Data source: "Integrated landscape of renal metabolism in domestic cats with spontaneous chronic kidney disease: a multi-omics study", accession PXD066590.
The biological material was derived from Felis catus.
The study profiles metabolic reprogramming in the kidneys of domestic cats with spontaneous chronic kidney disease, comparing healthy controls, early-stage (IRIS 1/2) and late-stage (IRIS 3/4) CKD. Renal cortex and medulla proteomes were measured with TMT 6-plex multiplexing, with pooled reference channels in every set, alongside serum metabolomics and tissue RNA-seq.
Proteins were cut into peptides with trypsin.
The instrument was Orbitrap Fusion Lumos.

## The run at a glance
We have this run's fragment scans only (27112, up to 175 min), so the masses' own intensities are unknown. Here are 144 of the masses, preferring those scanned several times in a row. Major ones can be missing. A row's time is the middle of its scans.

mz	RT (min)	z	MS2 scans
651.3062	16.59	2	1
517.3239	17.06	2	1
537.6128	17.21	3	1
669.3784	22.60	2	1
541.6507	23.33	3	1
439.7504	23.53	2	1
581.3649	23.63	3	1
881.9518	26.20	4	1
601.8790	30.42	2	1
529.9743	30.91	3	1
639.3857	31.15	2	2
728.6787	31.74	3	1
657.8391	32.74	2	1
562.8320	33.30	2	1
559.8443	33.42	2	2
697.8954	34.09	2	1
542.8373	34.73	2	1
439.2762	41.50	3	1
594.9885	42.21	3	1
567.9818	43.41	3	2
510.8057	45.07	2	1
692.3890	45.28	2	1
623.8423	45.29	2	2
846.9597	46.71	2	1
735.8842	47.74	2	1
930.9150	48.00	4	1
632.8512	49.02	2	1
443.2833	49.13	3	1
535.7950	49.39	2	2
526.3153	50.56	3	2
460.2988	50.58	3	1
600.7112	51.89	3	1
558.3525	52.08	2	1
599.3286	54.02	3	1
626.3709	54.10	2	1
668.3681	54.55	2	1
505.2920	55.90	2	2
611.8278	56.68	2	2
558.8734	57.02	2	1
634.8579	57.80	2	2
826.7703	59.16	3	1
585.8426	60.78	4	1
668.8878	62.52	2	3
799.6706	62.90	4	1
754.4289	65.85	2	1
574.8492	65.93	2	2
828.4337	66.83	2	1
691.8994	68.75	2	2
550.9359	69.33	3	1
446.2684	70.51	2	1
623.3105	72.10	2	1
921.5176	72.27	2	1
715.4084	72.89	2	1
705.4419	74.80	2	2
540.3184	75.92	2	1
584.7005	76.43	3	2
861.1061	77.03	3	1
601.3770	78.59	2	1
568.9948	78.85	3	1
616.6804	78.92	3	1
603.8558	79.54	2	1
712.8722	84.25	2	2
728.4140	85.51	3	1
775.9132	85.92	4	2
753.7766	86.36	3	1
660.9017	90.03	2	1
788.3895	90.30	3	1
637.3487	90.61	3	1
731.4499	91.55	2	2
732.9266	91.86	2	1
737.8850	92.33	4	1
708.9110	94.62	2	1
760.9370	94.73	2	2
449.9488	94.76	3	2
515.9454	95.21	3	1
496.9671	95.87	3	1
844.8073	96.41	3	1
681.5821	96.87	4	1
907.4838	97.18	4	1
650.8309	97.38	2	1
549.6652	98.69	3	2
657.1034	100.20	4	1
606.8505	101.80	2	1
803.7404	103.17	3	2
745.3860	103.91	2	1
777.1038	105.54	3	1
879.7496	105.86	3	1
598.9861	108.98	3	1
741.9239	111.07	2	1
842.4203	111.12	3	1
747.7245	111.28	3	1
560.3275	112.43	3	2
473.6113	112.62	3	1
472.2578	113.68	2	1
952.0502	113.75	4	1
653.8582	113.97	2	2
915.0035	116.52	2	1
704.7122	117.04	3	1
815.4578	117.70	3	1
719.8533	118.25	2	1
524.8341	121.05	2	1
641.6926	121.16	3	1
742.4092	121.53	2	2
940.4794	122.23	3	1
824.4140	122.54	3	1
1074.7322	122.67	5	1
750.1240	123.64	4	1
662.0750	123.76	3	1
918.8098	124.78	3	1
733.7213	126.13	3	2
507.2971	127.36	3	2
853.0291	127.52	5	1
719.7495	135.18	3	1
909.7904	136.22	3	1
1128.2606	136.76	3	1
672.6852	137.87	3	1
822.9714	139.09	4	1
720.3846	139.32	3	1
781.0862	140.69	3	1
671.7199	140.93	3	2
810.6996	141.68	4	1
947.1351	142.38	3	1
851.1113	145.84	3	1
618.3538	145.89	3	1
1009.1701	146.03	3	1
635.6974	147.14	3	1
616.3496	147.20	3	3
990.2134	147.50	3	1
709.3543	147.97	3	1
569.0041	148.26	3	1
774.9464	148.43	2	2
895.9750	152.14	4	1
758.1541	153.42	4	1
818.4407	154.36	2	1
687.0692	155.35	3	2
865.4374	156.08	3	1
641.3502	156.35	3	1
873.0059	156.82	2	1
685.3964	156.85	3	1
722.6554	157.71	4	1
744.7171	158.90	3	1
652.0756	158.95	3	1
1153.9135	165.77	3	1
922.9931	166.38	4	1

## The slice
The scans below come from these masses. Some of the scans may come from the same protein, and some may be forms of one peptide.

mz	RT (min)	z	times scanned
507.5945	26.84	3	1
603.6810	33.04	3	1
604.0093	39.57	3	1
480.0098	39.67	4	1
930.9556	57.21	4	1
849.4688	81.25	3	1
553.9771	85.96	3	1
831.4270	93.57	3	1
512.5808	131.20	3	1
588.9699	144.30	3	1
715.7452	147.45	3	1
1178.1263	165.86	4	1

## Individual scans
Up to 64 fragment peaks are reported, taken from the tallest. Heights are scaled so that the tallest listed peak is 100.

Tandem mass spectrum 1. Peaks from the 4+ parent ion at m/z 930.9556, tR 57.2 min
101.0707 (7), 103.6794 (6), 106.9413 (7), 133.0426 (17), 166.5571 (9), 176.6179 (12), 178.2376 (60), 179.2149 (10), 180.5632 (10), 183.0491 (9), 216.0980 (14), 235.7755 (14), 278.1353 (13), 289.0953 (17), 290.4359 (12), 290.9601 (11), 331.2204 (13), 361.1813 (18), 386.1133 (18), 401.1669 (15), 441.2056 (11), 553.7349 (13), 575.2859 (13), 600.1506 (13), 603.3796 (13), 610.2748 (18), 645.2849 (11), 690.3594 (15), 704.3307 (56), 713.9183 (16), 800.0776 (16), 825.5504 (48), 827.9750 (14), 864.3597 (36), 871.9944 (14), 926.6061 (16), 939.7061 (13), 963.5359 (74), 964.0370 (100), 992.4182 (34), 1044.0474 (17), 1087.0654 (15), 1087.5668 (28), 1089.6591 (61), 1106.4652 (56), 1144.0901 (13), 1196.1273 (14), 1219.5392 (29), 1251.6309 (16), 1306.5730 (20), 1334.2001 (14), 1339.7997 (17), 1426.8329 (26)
Marked peaks: 825.5504 (y5); 926.6061 (y6 +T); 1089.6591 (y7 +Y); 1339.7997 (y9 +HI); 1426.8329 (y10 +S); 713.9183 (y10 2+); 827.9750 (y12 2+ +EV); 963.5359 (y15 2+ +PSS); 1087.0654 (y17 2+ +SC(cam)); 1144.0901 (y18 2+ +N); 1251.6309 (y20 2+ +SQ); 575.2859 (b3 +(tmt)-EES); 704.3307 (b4 +E); 864.3597 (b5 +C(cam)); 992.4182 (b6 +Q); 1106.4652 (b7 +N); 1219.5392 (b8 +L); 1306.5730 (b9 +S); 331.2204 (a1); 216.0980 (internal SQ); 289.0953 (internal C(cam)Q); 401.1669 (internal PSSE); 101.0707 (Imm-Q); 133.0426 (Imm-C(cam)); 964.0370 (y15 2+ isotope); 1087.5668 (y17 2+ isotope)
Match: (tmt)-EESEC(cam)QNLSQNSC(cam)PSSEVSHIYTPVK(tmt)PR
Assignment confidence: 99%

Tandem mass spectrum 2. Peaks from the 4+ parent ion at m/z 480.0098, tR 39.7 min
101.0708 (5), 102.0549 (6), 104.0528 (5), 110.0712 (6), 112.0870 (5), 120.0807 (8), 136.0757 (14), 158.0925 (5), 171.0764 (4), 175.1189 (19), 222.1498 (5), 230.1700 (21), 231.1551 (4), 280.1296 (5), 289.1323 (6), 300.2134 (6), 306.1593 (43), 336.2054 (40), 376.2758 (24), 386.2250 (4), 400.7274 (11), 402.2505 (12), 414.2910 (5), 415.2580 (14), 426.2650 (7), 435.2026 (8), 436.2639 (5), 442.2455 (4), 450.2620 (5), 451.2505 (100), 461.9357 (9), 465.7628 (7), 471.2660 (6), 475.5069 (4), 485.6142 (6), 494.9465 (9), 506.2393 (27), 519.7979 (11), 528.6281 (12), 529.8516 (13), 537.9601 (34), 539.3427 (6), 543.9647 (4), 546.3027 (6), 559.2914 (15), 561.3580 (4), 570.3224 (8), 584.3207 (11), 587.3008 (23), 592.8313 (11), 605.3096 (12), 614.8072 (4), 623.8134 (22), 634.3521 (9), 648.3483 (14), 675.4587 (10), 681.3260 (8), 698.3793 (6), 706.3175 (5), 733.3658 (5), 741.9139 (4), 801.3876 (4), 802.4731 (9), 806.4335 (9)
Marked peaks: 175.1189 (y1 +R); 306.1593 (y2 +M); 435.2026 (y3 +E); 506.2393 (y4 +A); 605.3096 (y5 +V); 733.3658 (y6 +Q); 559.2914 (y9 2+ +VRE); 623.8134 (y10 2+ +E); 681.3260 (y11 2+ +D); 222.1498 (b2 2+ +(tmt)-GR); 336.2054 (b4 2+ +LD); 400.7274 (b5 2+ +E); 450.2620 (b6 2+ +V); 592.8313 (b8 2+ +RE); 471.2660 (b10 3+ +QV); 741.9139 (b11 2+ +A); 494.9465 (b11 3+); 806.4335 (b12 2+ +E); 537.9601 (b12 3+); 158.0925 (y1-NH3); 289.1323 (y2-NH3); 587.3008 (y5-H2O); 614.8072 (y10-H2O 2+); 426.2650 (b2-NH3); 519.7979 (b7-NH3 2+); 584.3207 (b8-NH3 2+); 648.3483 (b9-NH3 2+); 475.5069 (parent-H2O 4+); 101.0708 (Imm-Q); 102.0549 (Imm-E); 104.0528 (Imm-M); 112.0870 (Imm-R-NH3); 230.1700 (intact tag)
Match: (tmt)-GRLDEVREQVAEMR
Assignment confidence: 99%

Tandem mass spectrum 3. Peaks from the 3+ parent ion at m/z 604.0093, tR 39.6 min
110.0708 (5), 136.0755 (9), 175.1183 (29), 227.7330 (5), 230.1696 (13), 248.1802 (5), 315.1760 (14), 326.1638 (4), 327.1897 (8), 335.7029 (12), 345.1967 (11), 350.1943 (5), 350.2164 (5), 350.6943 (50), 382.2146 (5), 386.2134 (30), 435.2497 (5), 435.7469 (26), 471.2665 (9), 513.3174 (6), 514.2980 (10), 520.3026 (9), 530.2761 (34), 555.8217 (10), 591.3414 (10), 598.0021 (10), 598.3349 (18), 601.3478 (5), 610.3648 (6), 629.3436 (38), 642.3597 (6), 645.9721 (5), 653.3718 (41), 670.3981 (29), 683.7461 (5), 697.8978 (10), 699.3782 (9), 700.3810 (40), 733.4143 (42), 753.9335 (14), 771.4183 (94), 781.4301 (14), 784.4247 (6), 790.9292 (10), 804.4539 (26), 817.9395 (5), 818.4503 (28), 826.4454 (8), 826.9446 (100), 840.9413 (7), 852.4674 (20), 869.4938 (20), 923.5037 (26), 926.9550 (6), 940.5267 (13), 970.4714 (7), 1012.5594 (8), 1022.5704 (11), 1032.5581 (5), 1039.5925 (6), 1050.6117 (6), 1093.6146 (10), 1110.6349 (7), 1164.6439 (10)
Marked peaks: 175.1183 (y1 +R); 670.3981 (y5); 335.7029 (y5 2+); 869.4938 (y7 +AQ); 435.2497 (y7 2+); 940.5267 (y8 +A); 1039.5925 (y9 +V); 520.3026 (y9 2+); 1110.6349 (y10 +A); 555.8217 (y10 2+); 591.3414 (y11 2+ +A); 697.8978 (y13 2+ +NV); 733.4143 (y14 2+ +A); 345.1967 (b1 +(tmt)-N(deam)); 530.2761 (b3 +AN); 629.3436 (b4 +V); 700.3810 (b5 +A); 771.4183 (b6 +A); 1012.5594 (b9 +VAA); 753.9335 (b13 2+); 818.4503 (b14 2+ +E); 653.3718 (y5-NH3); 327.1897 (y5-NH3 2+); 781.4301 (y6-NH3); 1022.5704 (y9-NH3); 1093.6146 (y10-NH3); 1164.6439 (y11-NH3); 601.3478 (a4); 598.0021 (parent-H2O 3+); 598.3349 (parent-NH3 3+); 230.1696 (intact tag)
Match: (tmt)-N(deam)ANVAAVAAQPLRER
Assignment confidence: 99%

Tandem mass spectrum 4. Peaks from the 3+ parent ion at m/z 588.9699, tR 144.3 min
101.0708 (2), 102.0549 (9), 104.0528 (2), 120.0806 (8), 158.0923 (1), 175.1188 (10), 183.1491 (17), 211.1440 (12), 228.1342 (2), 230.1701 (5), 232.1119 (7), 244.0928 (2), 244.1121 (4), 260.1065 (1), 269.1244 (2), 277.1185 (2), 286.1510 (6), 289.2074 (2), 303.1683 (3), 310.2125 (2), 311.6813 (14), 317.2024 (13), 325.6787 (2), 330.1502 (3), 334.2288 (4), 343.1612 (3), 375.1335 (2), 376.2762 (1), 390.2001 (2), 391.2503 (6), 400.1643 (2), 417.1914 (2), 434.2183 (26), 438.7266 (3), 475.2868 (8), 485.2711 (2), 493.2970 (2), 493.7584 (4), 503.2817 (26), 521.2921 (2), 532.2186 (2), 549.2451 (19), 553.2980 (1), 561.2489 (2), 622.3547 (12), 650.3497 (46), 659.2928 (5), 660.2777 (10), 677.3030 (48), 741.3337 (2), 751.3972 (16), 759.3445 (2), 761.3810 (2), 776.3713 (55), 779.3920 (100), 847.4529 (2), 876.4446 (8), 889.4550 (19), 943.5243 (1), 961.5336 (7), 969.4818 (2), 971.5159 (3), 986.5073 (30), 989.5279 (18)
Marked peaks: 175.1188 (y1 +R); 434.2183 (y3 +MQ); 549.2451 (y4 +D); 677.3030 (y5 +Q); 776.3713 (y6 +V); 889.4550 (y7 +L); 986.5073 (y8 +P); 493.7584 (y8 2+); 317.2024 (b1 +(tmt)-S); 503.2817 (b2 +W); 650.3497 (b3 +F); 779.3920 (b4 +E); 876.4446 (b5 +P); 989.5279 (b6 +L); 158.0923 (y1-NH3); 286.1510 (y2-NH3); 417.1914 (y3-NH3); 532.2186 (y4-NH3); 659.2928 (y5-H2O); 660.2777 (y5-NH3); 330.1502 (y5-H2O 2+); 759.3445 (y6-NH3); 969.4818 (y8-NH3); 485.2711 (b2-H2O); 761.3810 (b4-H2O); 971.5159 (b6-H2O); 289.2074 (a1); 475.2868 (a2); 622.3547 (a3); 751.3972 (a4); 961.5336 (a6); 183.1491 (internal PL-CO); 211.1440 (internal PL); 228.1342 (internal VQ); 232.1119 (internal MQ-CO); 244.0928 (internal QD); 260.1065 (internal MQ); 277.1185 (internal FE); 310.2125 (internal PLV); 343.1612 (internal VQD); 375.1335 (internal QDM); 553.2980 (internal PLVQD); 101.0708 (Imm-Q); 102.0549 (Imm-E); 104.0528 (Imm-M); 120.0806 (Imm-F); 230.1701 (intact tag)
Match: (tmt)-SWFEPLVQDMQR
Assignment confidence: 99%

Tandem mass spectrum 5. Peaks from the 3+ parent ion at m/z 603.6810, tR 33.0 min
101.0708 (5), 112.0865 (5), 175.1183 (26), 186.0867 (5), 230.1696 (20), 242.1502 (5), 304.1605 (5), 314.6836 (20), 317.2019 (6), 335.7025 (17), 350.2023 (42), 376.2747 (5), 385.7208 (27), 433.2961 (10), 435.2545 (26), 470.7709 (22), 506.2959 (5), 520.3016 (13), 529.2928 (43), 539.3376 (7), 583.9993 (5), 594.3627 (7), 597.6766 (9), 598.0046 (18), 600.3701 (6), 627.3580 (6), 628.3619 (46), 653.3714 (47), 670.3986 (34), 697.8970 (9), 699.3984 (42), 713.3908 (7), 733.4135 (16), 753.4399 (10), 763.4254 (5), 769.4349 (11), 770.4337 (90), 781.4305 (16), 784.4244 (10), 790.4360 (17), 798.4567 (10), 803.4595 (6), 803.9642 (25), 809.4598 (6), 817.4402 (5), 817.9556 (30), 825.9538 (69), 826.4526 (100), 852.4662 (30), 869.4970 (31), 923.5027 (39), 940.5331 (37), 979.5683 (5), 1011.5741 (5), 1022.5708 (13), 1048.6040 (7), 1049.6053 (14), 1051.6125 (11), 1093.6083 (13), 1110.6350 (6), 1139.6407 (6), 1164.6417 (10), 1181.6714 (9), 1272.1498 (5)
Compared with scan 3, the neutral mass is about 0.98 Da lighter. Recurring here: scan 3's y1, y5, y5 2+, y7 2+, y9 2+, y10, y13 2+ and y14 2+. Moved by the same mass: that scan's b3 to 529.2928, b4 to 628.3619, b5 to 699.3984, b6 to 770.4337, b9 to 1011.5741.
Marked peaks: 175.1183 (y1 +R); 304.1605 (y2 +E); 670.3986 (y5 +PLR); 335.7025 (y5 2+); 798.4567 (y6 +Q); 435.2545 (y7 2+ +A); 470.7709 (y8 2+ +A); 520.3016 (y9 2+ +V); 1110.6350 (y10 +A); 1181.6714 (y11 +A); 697.8970 (y13 2+ +NV); 733.4135 (y14 2+ +A); 529.2928 (b3 +(tmt)-NAN); 628.3619 (b4 +V); 699.3984 (b5 +A); 770.4337 (b6 +A); 869.4970 (b7 +V); 940.5331 (b8 +A); 1011.5741 (b9 +A); 1139.6407 (b10 +Q); 753.4399 (b13 2+ +PLR); 817.9556 (b14 2+ +E); 653.3714 (y5-NH3); 781.4305 (y6-NH3); 1022.5708 (y9-NH3); 1093.6083 (y10-NH3); 1164.6417 (y11-NH3); 852.4662 (b7-NH3); 923.5027 (b8-NH3); 597.6766 (parent-H2O 3+); 598.0046 (parent-NH3 3+); 186.0867 (internal AN); 242.1502 (internal VAA); 101.0708 (Imm-Q); 112.0865 (Imm-R-NH3); 230.1696 (intact tag)
Match: (tmt)-NANVAAVAAQPLRER
Assignment confidence: 99%

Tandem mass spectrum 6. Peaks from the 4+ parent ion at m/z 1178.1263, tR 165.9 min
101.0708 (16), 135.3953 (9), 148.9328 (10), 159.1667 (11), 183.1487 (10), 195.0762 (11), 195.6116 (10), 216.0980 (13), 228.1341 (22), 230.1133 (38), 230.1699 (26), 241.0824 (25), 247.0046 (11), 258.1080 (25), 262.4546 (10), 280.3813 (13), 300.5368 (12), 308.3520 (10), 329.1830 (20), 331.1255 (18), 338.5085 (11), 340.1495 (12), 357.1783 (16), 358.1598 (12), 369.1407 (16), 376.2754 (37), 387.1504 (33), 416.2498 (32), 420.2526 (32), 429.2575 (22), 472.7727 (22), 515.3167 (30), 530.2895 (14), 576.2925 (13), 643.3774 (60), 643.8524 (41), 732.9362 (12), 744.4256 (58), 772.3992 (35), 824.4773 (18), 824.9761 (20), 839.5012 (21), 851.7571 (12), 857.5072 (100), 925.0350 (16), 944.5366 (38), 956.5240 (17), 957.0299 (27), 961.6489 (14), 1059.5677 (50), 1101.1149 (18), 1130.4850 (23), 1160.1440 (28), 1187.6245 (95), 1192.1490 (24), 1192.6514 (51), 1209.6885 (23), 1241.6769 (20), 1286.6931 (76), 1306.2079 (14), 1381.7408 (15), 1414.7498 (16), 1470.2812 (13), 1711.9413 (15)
Marked peaks: 376.2754 (y1 +K(tmt)); 961.6489 (y4 +K(tmt)EV); 1711.9413 (y10); 956.5240 (y12 2+ +TV); 1192.1490 (y16 2+); 1241.6769 (y17 2+ +V); 416.2498 (b1 +(tmt)-W); 515.3167 (b2 +V); 643.3774 (b3 +Q); 744.4256 (b4 +T); 857.5072 (b5 +L); 944.5366 (b6 +S); 1059.5677 (b7 +D); 1187.6245 (b8 +Q); 1286.6931 (b9 +V); 1414.7498 (b10 +Q); 1160.1440 (y16-CH4SO 2+); 1209.6885 (y17-CH4SO 2+); 839.5012 (b5-H2O); 216.0980 (internal NT); 228.1341 (internal VQ); 230.1133 (internal QT); 258.1080 (internal QE); 329.1830 (internal VQT); 331.1255 (internal SDQ); 340.1495 (internal EEV-H2O); 357.1783 (internal VQE); 358.1598 (internal EEV); 369.1407 (internal QEE-H2O); 387.1504 (internal QEE); 101.0708 (Imm-Q); 230.1699 (intact tag); 957.0299 (y12 2+ isotope); 1192.6514 (y16 2+ isotope)
Match: (tmt)-WVQTLSDQVQEEVLNTQVTQELTVLMEETM(ox)K(tmt)EVK(tmt)
Assignment confidence: 50%
Also possible: (tmt)-WVQTLSDQVQEEVLNTQVTQELTVLM(ox)EETMK(tmt)EVK(tmt) 40%
Positional isomers that this scan does not fully resolve.

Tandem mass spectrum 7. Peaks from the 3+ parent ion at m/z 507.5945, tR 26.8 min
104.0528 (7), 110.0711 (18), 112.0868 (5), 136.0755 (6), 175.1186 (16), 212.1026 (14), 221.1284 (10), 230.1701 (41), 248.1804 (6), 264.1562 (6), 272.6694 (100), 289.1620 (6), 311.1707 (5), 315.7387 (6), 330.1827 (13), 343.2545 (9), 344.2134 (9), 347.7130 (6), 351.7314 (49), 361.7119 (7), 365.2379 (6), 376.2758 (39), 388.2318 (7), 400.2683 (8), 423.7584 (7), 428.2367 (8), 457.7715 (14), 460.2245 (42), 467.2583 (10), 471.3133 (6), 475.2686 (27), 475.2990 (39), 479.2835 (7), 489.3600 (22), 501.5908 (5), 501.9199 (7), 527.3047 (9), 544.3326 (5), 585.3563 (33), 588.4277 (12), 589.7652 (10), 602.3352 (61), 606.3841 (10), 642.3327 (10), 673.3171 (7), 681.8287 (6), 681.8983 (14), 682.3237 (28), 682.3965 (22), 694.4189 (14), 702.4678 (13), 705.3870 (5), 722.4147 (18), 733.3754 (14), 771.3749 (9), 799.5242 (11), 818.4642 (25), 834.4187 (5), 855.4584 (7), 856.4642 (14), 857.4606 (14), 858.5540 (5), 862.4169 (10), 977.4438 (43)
Marked peaks: 175.1186 (y1 +R); 289.1620 (y2 +N); 544.3326 (y4 +VR); 272.6694 (y4 2+); 330.1827 (y5 2+ +D); 460.2245 (y7 2+ +ME); 589.7652 (y10 2+ +GSD); 343.2545 (b1 +(tmt)-L); 602.3352 (b4 +GSD); 733.3754 (b5 +M); 862.4169 (b6 +E); 977.4438 (b7 +D); 428.2367 (y3-NH3); 527.3047 (y4-NH3); 264.1562 (y4-NH3 2+); 642.3327 (y5-NH3); 771.3749 (y6-NH3); 834.4187 (a6); 501.5908 (parent-H2O 3+); 501.9199 (parent-NH3 3+); 104.0528 (Imm-M); 112.0868 (Imm-R-NH3); 230.1701 (intact tag)
Match: (tmt)-LGSDMEDVRNR
Assignment confidence: 99%

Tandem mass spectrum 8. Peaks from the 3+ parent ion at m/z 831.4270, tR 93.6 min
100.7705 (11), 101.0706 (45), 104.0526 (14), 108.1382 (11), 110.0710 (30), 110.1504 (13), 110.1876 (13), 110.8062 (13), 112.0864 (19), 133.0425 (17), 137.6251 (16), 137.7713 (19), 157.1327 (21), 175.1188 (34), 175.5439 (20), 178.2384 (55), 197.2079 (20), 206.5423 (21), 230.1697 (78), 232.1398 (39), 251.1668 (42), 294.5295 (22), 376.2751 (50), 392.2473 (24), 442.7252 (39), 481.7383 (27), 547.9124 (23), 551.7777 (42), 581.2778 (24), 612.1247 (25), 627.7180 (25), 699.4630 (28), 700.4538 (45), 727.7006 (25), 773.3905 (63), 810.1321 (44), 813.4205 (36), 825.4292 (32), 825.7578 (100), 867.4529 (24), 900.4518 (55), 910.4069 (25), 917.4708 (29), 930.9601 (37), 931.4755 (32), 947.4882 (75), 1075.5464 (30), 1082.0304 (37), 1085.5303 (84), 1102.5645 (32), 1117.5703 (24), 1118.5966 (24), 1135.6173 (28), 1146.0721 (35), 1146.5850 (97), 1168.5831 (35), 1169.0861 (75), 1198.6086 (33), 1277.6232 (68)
Marked peaks: 175.1188 (y1 +R); 232.1398 (y2 +G); 251.1668 (y4 2+ +LR); 917.4708 (y8); 1102.5645 (y10 +GQ); 551.7777 (y10 2+); 773.3905 (y14 2+); 930.9601 (y17 2+ +SEV); 947.4882 (b8); 1075.5464 (b9 +Q); 1146.5850 (b10 +A); 1277.6232 (b11 +M); 813.4205 (y7-NH3); 900.4518 (y8-NH3); 1085.5303 (y10-NH3); 1198.6086 (y11-NH3); 1082.0304 (y19-NH3 2+); 1146.0721 (y20-NH3 2+); 157.1327 (a2); 1118.5966 (a10); 825.4292 (parent-H2O 3+); 825.7578 (parent-NH3 3+); 101.0706 (Imm-Q); 104.0526 (Imm-M); 112.0864 (Imm-R-NH3)
Match: LAQYRSEVQAMLGQSAEELRGR
Assignment confidence: 99%

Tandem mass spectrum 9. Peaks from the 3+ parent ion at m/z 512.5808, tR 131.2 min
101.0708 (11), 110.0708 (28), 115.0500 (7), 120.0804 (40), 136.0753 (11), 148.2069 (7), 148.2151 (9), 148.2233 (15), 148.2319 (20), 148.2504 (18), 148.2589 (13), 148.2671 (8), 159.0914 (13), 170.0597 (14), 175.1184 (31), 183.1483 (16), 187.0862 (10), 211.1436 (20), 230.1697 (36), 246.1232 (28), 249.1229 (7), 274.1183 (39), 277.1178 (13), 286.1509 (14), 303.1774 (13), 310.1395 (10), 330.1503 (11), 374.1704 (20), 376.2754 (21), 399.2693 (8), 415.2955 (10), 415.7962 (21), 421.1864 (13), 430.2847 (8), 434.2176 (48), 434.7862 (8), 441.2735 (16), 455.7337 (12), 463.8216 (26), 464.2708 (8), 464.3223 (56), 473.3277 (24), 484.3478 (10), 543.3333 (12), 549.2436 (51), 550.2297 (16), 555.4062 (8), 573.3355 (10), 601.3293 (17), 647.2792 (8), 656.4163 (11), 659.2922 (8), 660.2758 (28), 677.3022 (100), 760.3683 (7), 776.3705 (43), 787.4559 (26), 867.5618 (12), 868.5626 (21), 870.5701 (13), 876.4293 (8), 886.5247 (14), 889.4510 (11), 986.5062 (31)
Against scan 4, this peptide measures about 229.17 Da lighter. The peaks in common include that scan's y1, y3, y4, y5, y6, y7 and y8. Moved by the same mass: scan 4's b2 to 274.1183, b3 to 421.1864, b4 to 550.2297, b5 to 647.2792, b6 to 760.3683.
Marked peaks: 175.1184 (y1 +R); 303.1774 (y2 +Q); 434.2176 (y3 +M); 549.2436 (y4 +D); 677.3022 (y5 +Q); 776.3705 (y6 +V); 889.4510 (y7 +L); 986.5062 (y8 +P); 274.1183 (b2 +SW); 421.1864 (b3 +F); 550.2297 (b4 +E); 647.2792 (b5 +P); 760.3683 (b6 +L); 286.1509 (y2-NH3); 659.2922 (y5-H2O); 660.2758 (y5-NH3); 330.1503 (y5-H2O 2+); 246.1232 (a2); 183.1483 (internal PL-CO); 211.1436 (internal PL); 249.1229 (internal FE-CO); 277.1178 (internal FE); 374.1704 (internal FEP); 101.0708 (Imm-Q); 120.0804 (Imm-F); 159.0914 (Imm-W)
Match: SWFEPLVQDMQR
Assignment confidence: 99%

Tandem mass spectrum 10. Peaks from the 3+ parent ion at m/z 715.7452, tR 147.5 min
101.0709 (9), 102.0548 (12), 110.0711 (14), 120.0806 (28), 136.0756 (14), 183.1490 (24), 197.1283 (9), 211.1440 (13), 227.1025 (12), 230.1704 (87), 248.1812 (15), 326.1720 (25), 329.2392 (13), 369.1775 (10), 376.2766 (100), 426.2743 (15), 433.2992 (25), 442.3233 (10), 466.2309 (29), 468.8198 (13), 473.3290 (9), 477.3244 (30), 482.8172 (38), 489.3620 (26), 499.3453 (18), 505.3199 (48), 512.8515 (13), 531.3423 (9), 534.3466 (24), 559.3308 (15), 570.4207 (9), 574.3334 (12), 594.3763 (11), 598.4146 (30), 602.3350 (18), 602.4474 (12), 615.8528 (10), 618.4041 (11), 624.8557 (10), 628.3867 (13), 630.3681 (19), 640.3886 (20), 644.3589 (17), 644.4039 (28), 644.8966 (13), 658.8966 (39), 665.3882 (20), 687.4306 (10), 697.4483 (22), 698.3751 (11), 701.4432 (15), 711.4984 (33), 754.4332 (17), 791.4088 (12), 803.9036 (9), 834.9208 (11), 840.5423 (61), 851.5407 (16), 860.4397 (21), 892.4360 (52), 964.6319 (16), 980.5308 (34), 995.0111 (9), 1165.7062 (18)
Marked peaks: 376.2766 (y1 +K(tmt)); 477.3244 (y2 +T); 640.3886 (y3 +Y); 754.4332 (y4 +N); 980.5308 (y6 +PE); 329.2392 (b1 +(tmt)-V); 442.3233 (b2 +I); 499.3453 (b3 +G); 598.4146 (b4 +V); 711.4984 (b5 +L); 840.5423 (b6 +E); 1165.7062 (b9 +PLD); 570.4207 (a4); 326.1720 (internal PLD); 102.0548 (Imm-E); 136.0756 (Imm-Y); 230.1704 (intact tag)
Match: (tmt)-VIGVLEPLDPENYTK(tmt)
Assignment confidence: 99%

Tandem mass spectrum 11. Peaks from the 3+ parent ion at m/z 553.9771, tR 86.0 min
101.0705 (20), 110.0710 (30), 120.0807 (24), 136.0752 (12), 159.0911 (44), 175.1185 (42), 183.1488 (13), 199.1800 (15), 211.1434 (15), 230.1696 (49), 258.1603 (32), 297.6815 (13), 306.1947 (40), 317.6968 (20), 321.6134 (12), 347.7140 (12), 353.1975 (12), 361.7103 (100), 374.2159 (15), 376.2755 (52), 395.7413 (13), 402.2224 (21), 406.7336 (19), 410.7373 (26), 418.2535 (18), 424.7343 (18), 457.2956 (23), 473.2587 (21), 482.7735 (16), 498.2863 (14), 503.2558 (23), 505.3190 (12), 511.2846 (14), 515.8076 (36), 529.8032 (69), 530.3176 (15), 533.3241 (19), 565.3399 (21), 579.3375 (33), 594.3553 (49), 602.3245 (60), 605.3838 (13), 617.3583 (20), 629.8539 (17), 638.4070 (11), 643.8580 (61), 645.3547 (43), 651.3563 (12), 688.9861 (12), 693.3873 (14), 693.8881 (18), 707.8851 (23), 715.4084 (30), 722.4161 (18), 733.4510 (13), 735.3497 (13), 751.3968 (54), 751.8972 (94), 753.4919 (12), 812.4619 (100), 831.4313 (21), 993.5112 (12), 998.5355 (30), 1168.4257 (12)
Marked peaks: 175.1185 (y1 +R); 374.2159 (y3 +QA); 503.2558 (y4 +E); 602.3245 (y5 +V); 715.4084 (y6 +L); 812.4619 (y7 +P); 406.7336 (y7 2+); 998.5355 (y8 +W); 651.3563 (y10 2+ +RF); 258.1603 (b2 2+ +(tmt)-ER); 424.7343 (b4 2+ +FW); 473.2587 (b5 2+ +P); 529.8032 (b6 2+ +L); 579.3375 (b7 2+ +V); 643.8580 (b8 2+ +E); 707.8851 (b9 2+ +Q); 498.2863 (b2-NH3); 645.3547 (b3-NH3); 831.4313 (b4-NH3); 183.1488 (internal PL-CO); 211.1434 (internal PL); 101.0705 (Imm-Q); 120.0807 (Imm-F); 159.0911 (Imm-W); 230.1696 (intact tag)
Match: (tmt)-ERFWPLVEQAR
Assignment confidence: 99%

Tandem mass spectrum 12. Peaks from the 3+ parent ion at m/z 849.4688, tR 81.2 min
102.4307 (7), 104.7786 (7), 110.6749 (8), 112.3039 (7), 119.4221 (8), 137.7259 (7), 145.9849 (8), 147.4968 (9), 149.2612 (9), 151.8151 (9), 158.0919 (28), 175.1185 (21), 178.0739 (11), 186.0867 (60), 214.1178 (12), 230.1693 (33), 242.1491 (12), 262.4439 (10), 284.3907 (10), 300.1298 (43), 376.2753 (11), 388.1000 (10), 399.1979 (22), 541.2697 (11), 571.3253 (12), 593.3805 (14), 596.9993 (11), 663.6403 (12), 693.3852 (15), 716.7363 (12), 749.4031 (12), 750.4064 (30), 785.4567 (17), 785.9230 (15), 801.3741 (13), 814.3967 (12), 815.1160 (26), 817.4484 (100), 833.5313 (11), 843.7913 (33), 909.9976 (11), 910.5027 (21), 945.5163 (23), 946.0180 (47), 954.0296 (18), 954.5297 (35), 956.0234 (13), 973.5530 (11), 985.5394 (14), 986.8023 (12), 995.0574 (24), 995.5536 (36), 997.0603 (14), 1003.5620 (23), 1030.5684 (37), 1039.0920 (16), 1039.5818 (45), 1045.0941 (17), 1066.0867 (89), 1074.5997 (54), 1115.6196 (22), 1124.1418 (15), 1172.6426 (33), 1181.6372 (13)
Marked peaks: 175.1185 (y1 +R); 785.4567 (y7); 985.5394 (y9 +AE); 571.3253 (y10 2+ +R); 954.0296 (y17 2+); 1003.5620 (y18 2+ +V); 1039.0920 (y19 2+ +A); 1074.5997 (y20 2+ +A); 1124.1418 (y21 2+ +V); 186.0867 (b2 +NA); 300.1298 (b3 +N); 399.1979 (b4 +V); 541.2697 (b6 +AA); 909.9976 (y16-NH3 2+); 945.5163 (y17-NH3 2+); 995.0574 (y18-NH3 2+); 1030.5684 (y19-NH3 2+); 1115.6196 (y21-NH3 2+); 1172.6426 (y22-NH3 2+); 158.0919 (a2); 843.7913 (parent-NH3 3+); 214.1178 (internal NV); 242.1491 (internal QL); 910.5027 (y16-NH3 2+ isotope); 946.0180 (y17-NH3 2+ isotope); 954.5297 (y17 2+ isotope); 995.5536 (y18-NH3 2+ isotope)
Match: NANVAAVAAQPLRERAEALGQQLR
Assignment confidence: 90%

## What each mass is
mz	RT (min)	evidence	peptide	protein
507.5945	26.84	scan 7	(tmt)-LGSDMEDVRNR	NOP53
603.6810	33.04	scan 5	(tmt)-NANVAAVAAQPLRER	NOP53
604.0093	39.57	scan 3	(tmt)-N(deam)ANVAAVAAQPLRER	NOP53
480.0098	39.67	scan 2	(tmt)-GRLDEVREQVAEMR	NOP53
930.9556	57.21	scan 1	(tmt)-EESEC(cam)QNLSQNSC(cam)PSSEVSHIYTPVK(tmt)PR	DNAI3
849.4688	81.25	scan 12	NANVAAVAAQPLRERAEALGQQLR	NOP53
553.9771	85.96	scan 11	(tmt)-ERFWPLVEQAR	NOP53
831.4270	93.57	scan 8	LAQYRSEVQAMLGQSAEELRGR	NOP53
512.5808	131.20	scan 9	SWFEPLVQDMQR	NOP53
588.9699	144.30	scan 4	(tmt)-SWFEPLVQDMQR	NOP53
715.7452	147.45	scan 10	(tmt)-VIGVLEPLDPENYTK(tmt)	GFM1
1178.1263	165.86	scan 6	(tmt)-WVQTLSDQVQEEVLNTQVTQELTVLMEETM(ox)K(tmt)EVK(tmt) (site uncertain)	NOP53

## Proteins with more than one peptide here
- Scans 2, 3, 4, 5, 6, 7, 8, 9, 11 and 12: 8 peptides of Apolipoprotein E (NOP53, A0ABI7Y791). These scans cover residues 55-88, 109-141, 184-194, 197-234 and 257-268 of its 293 residues.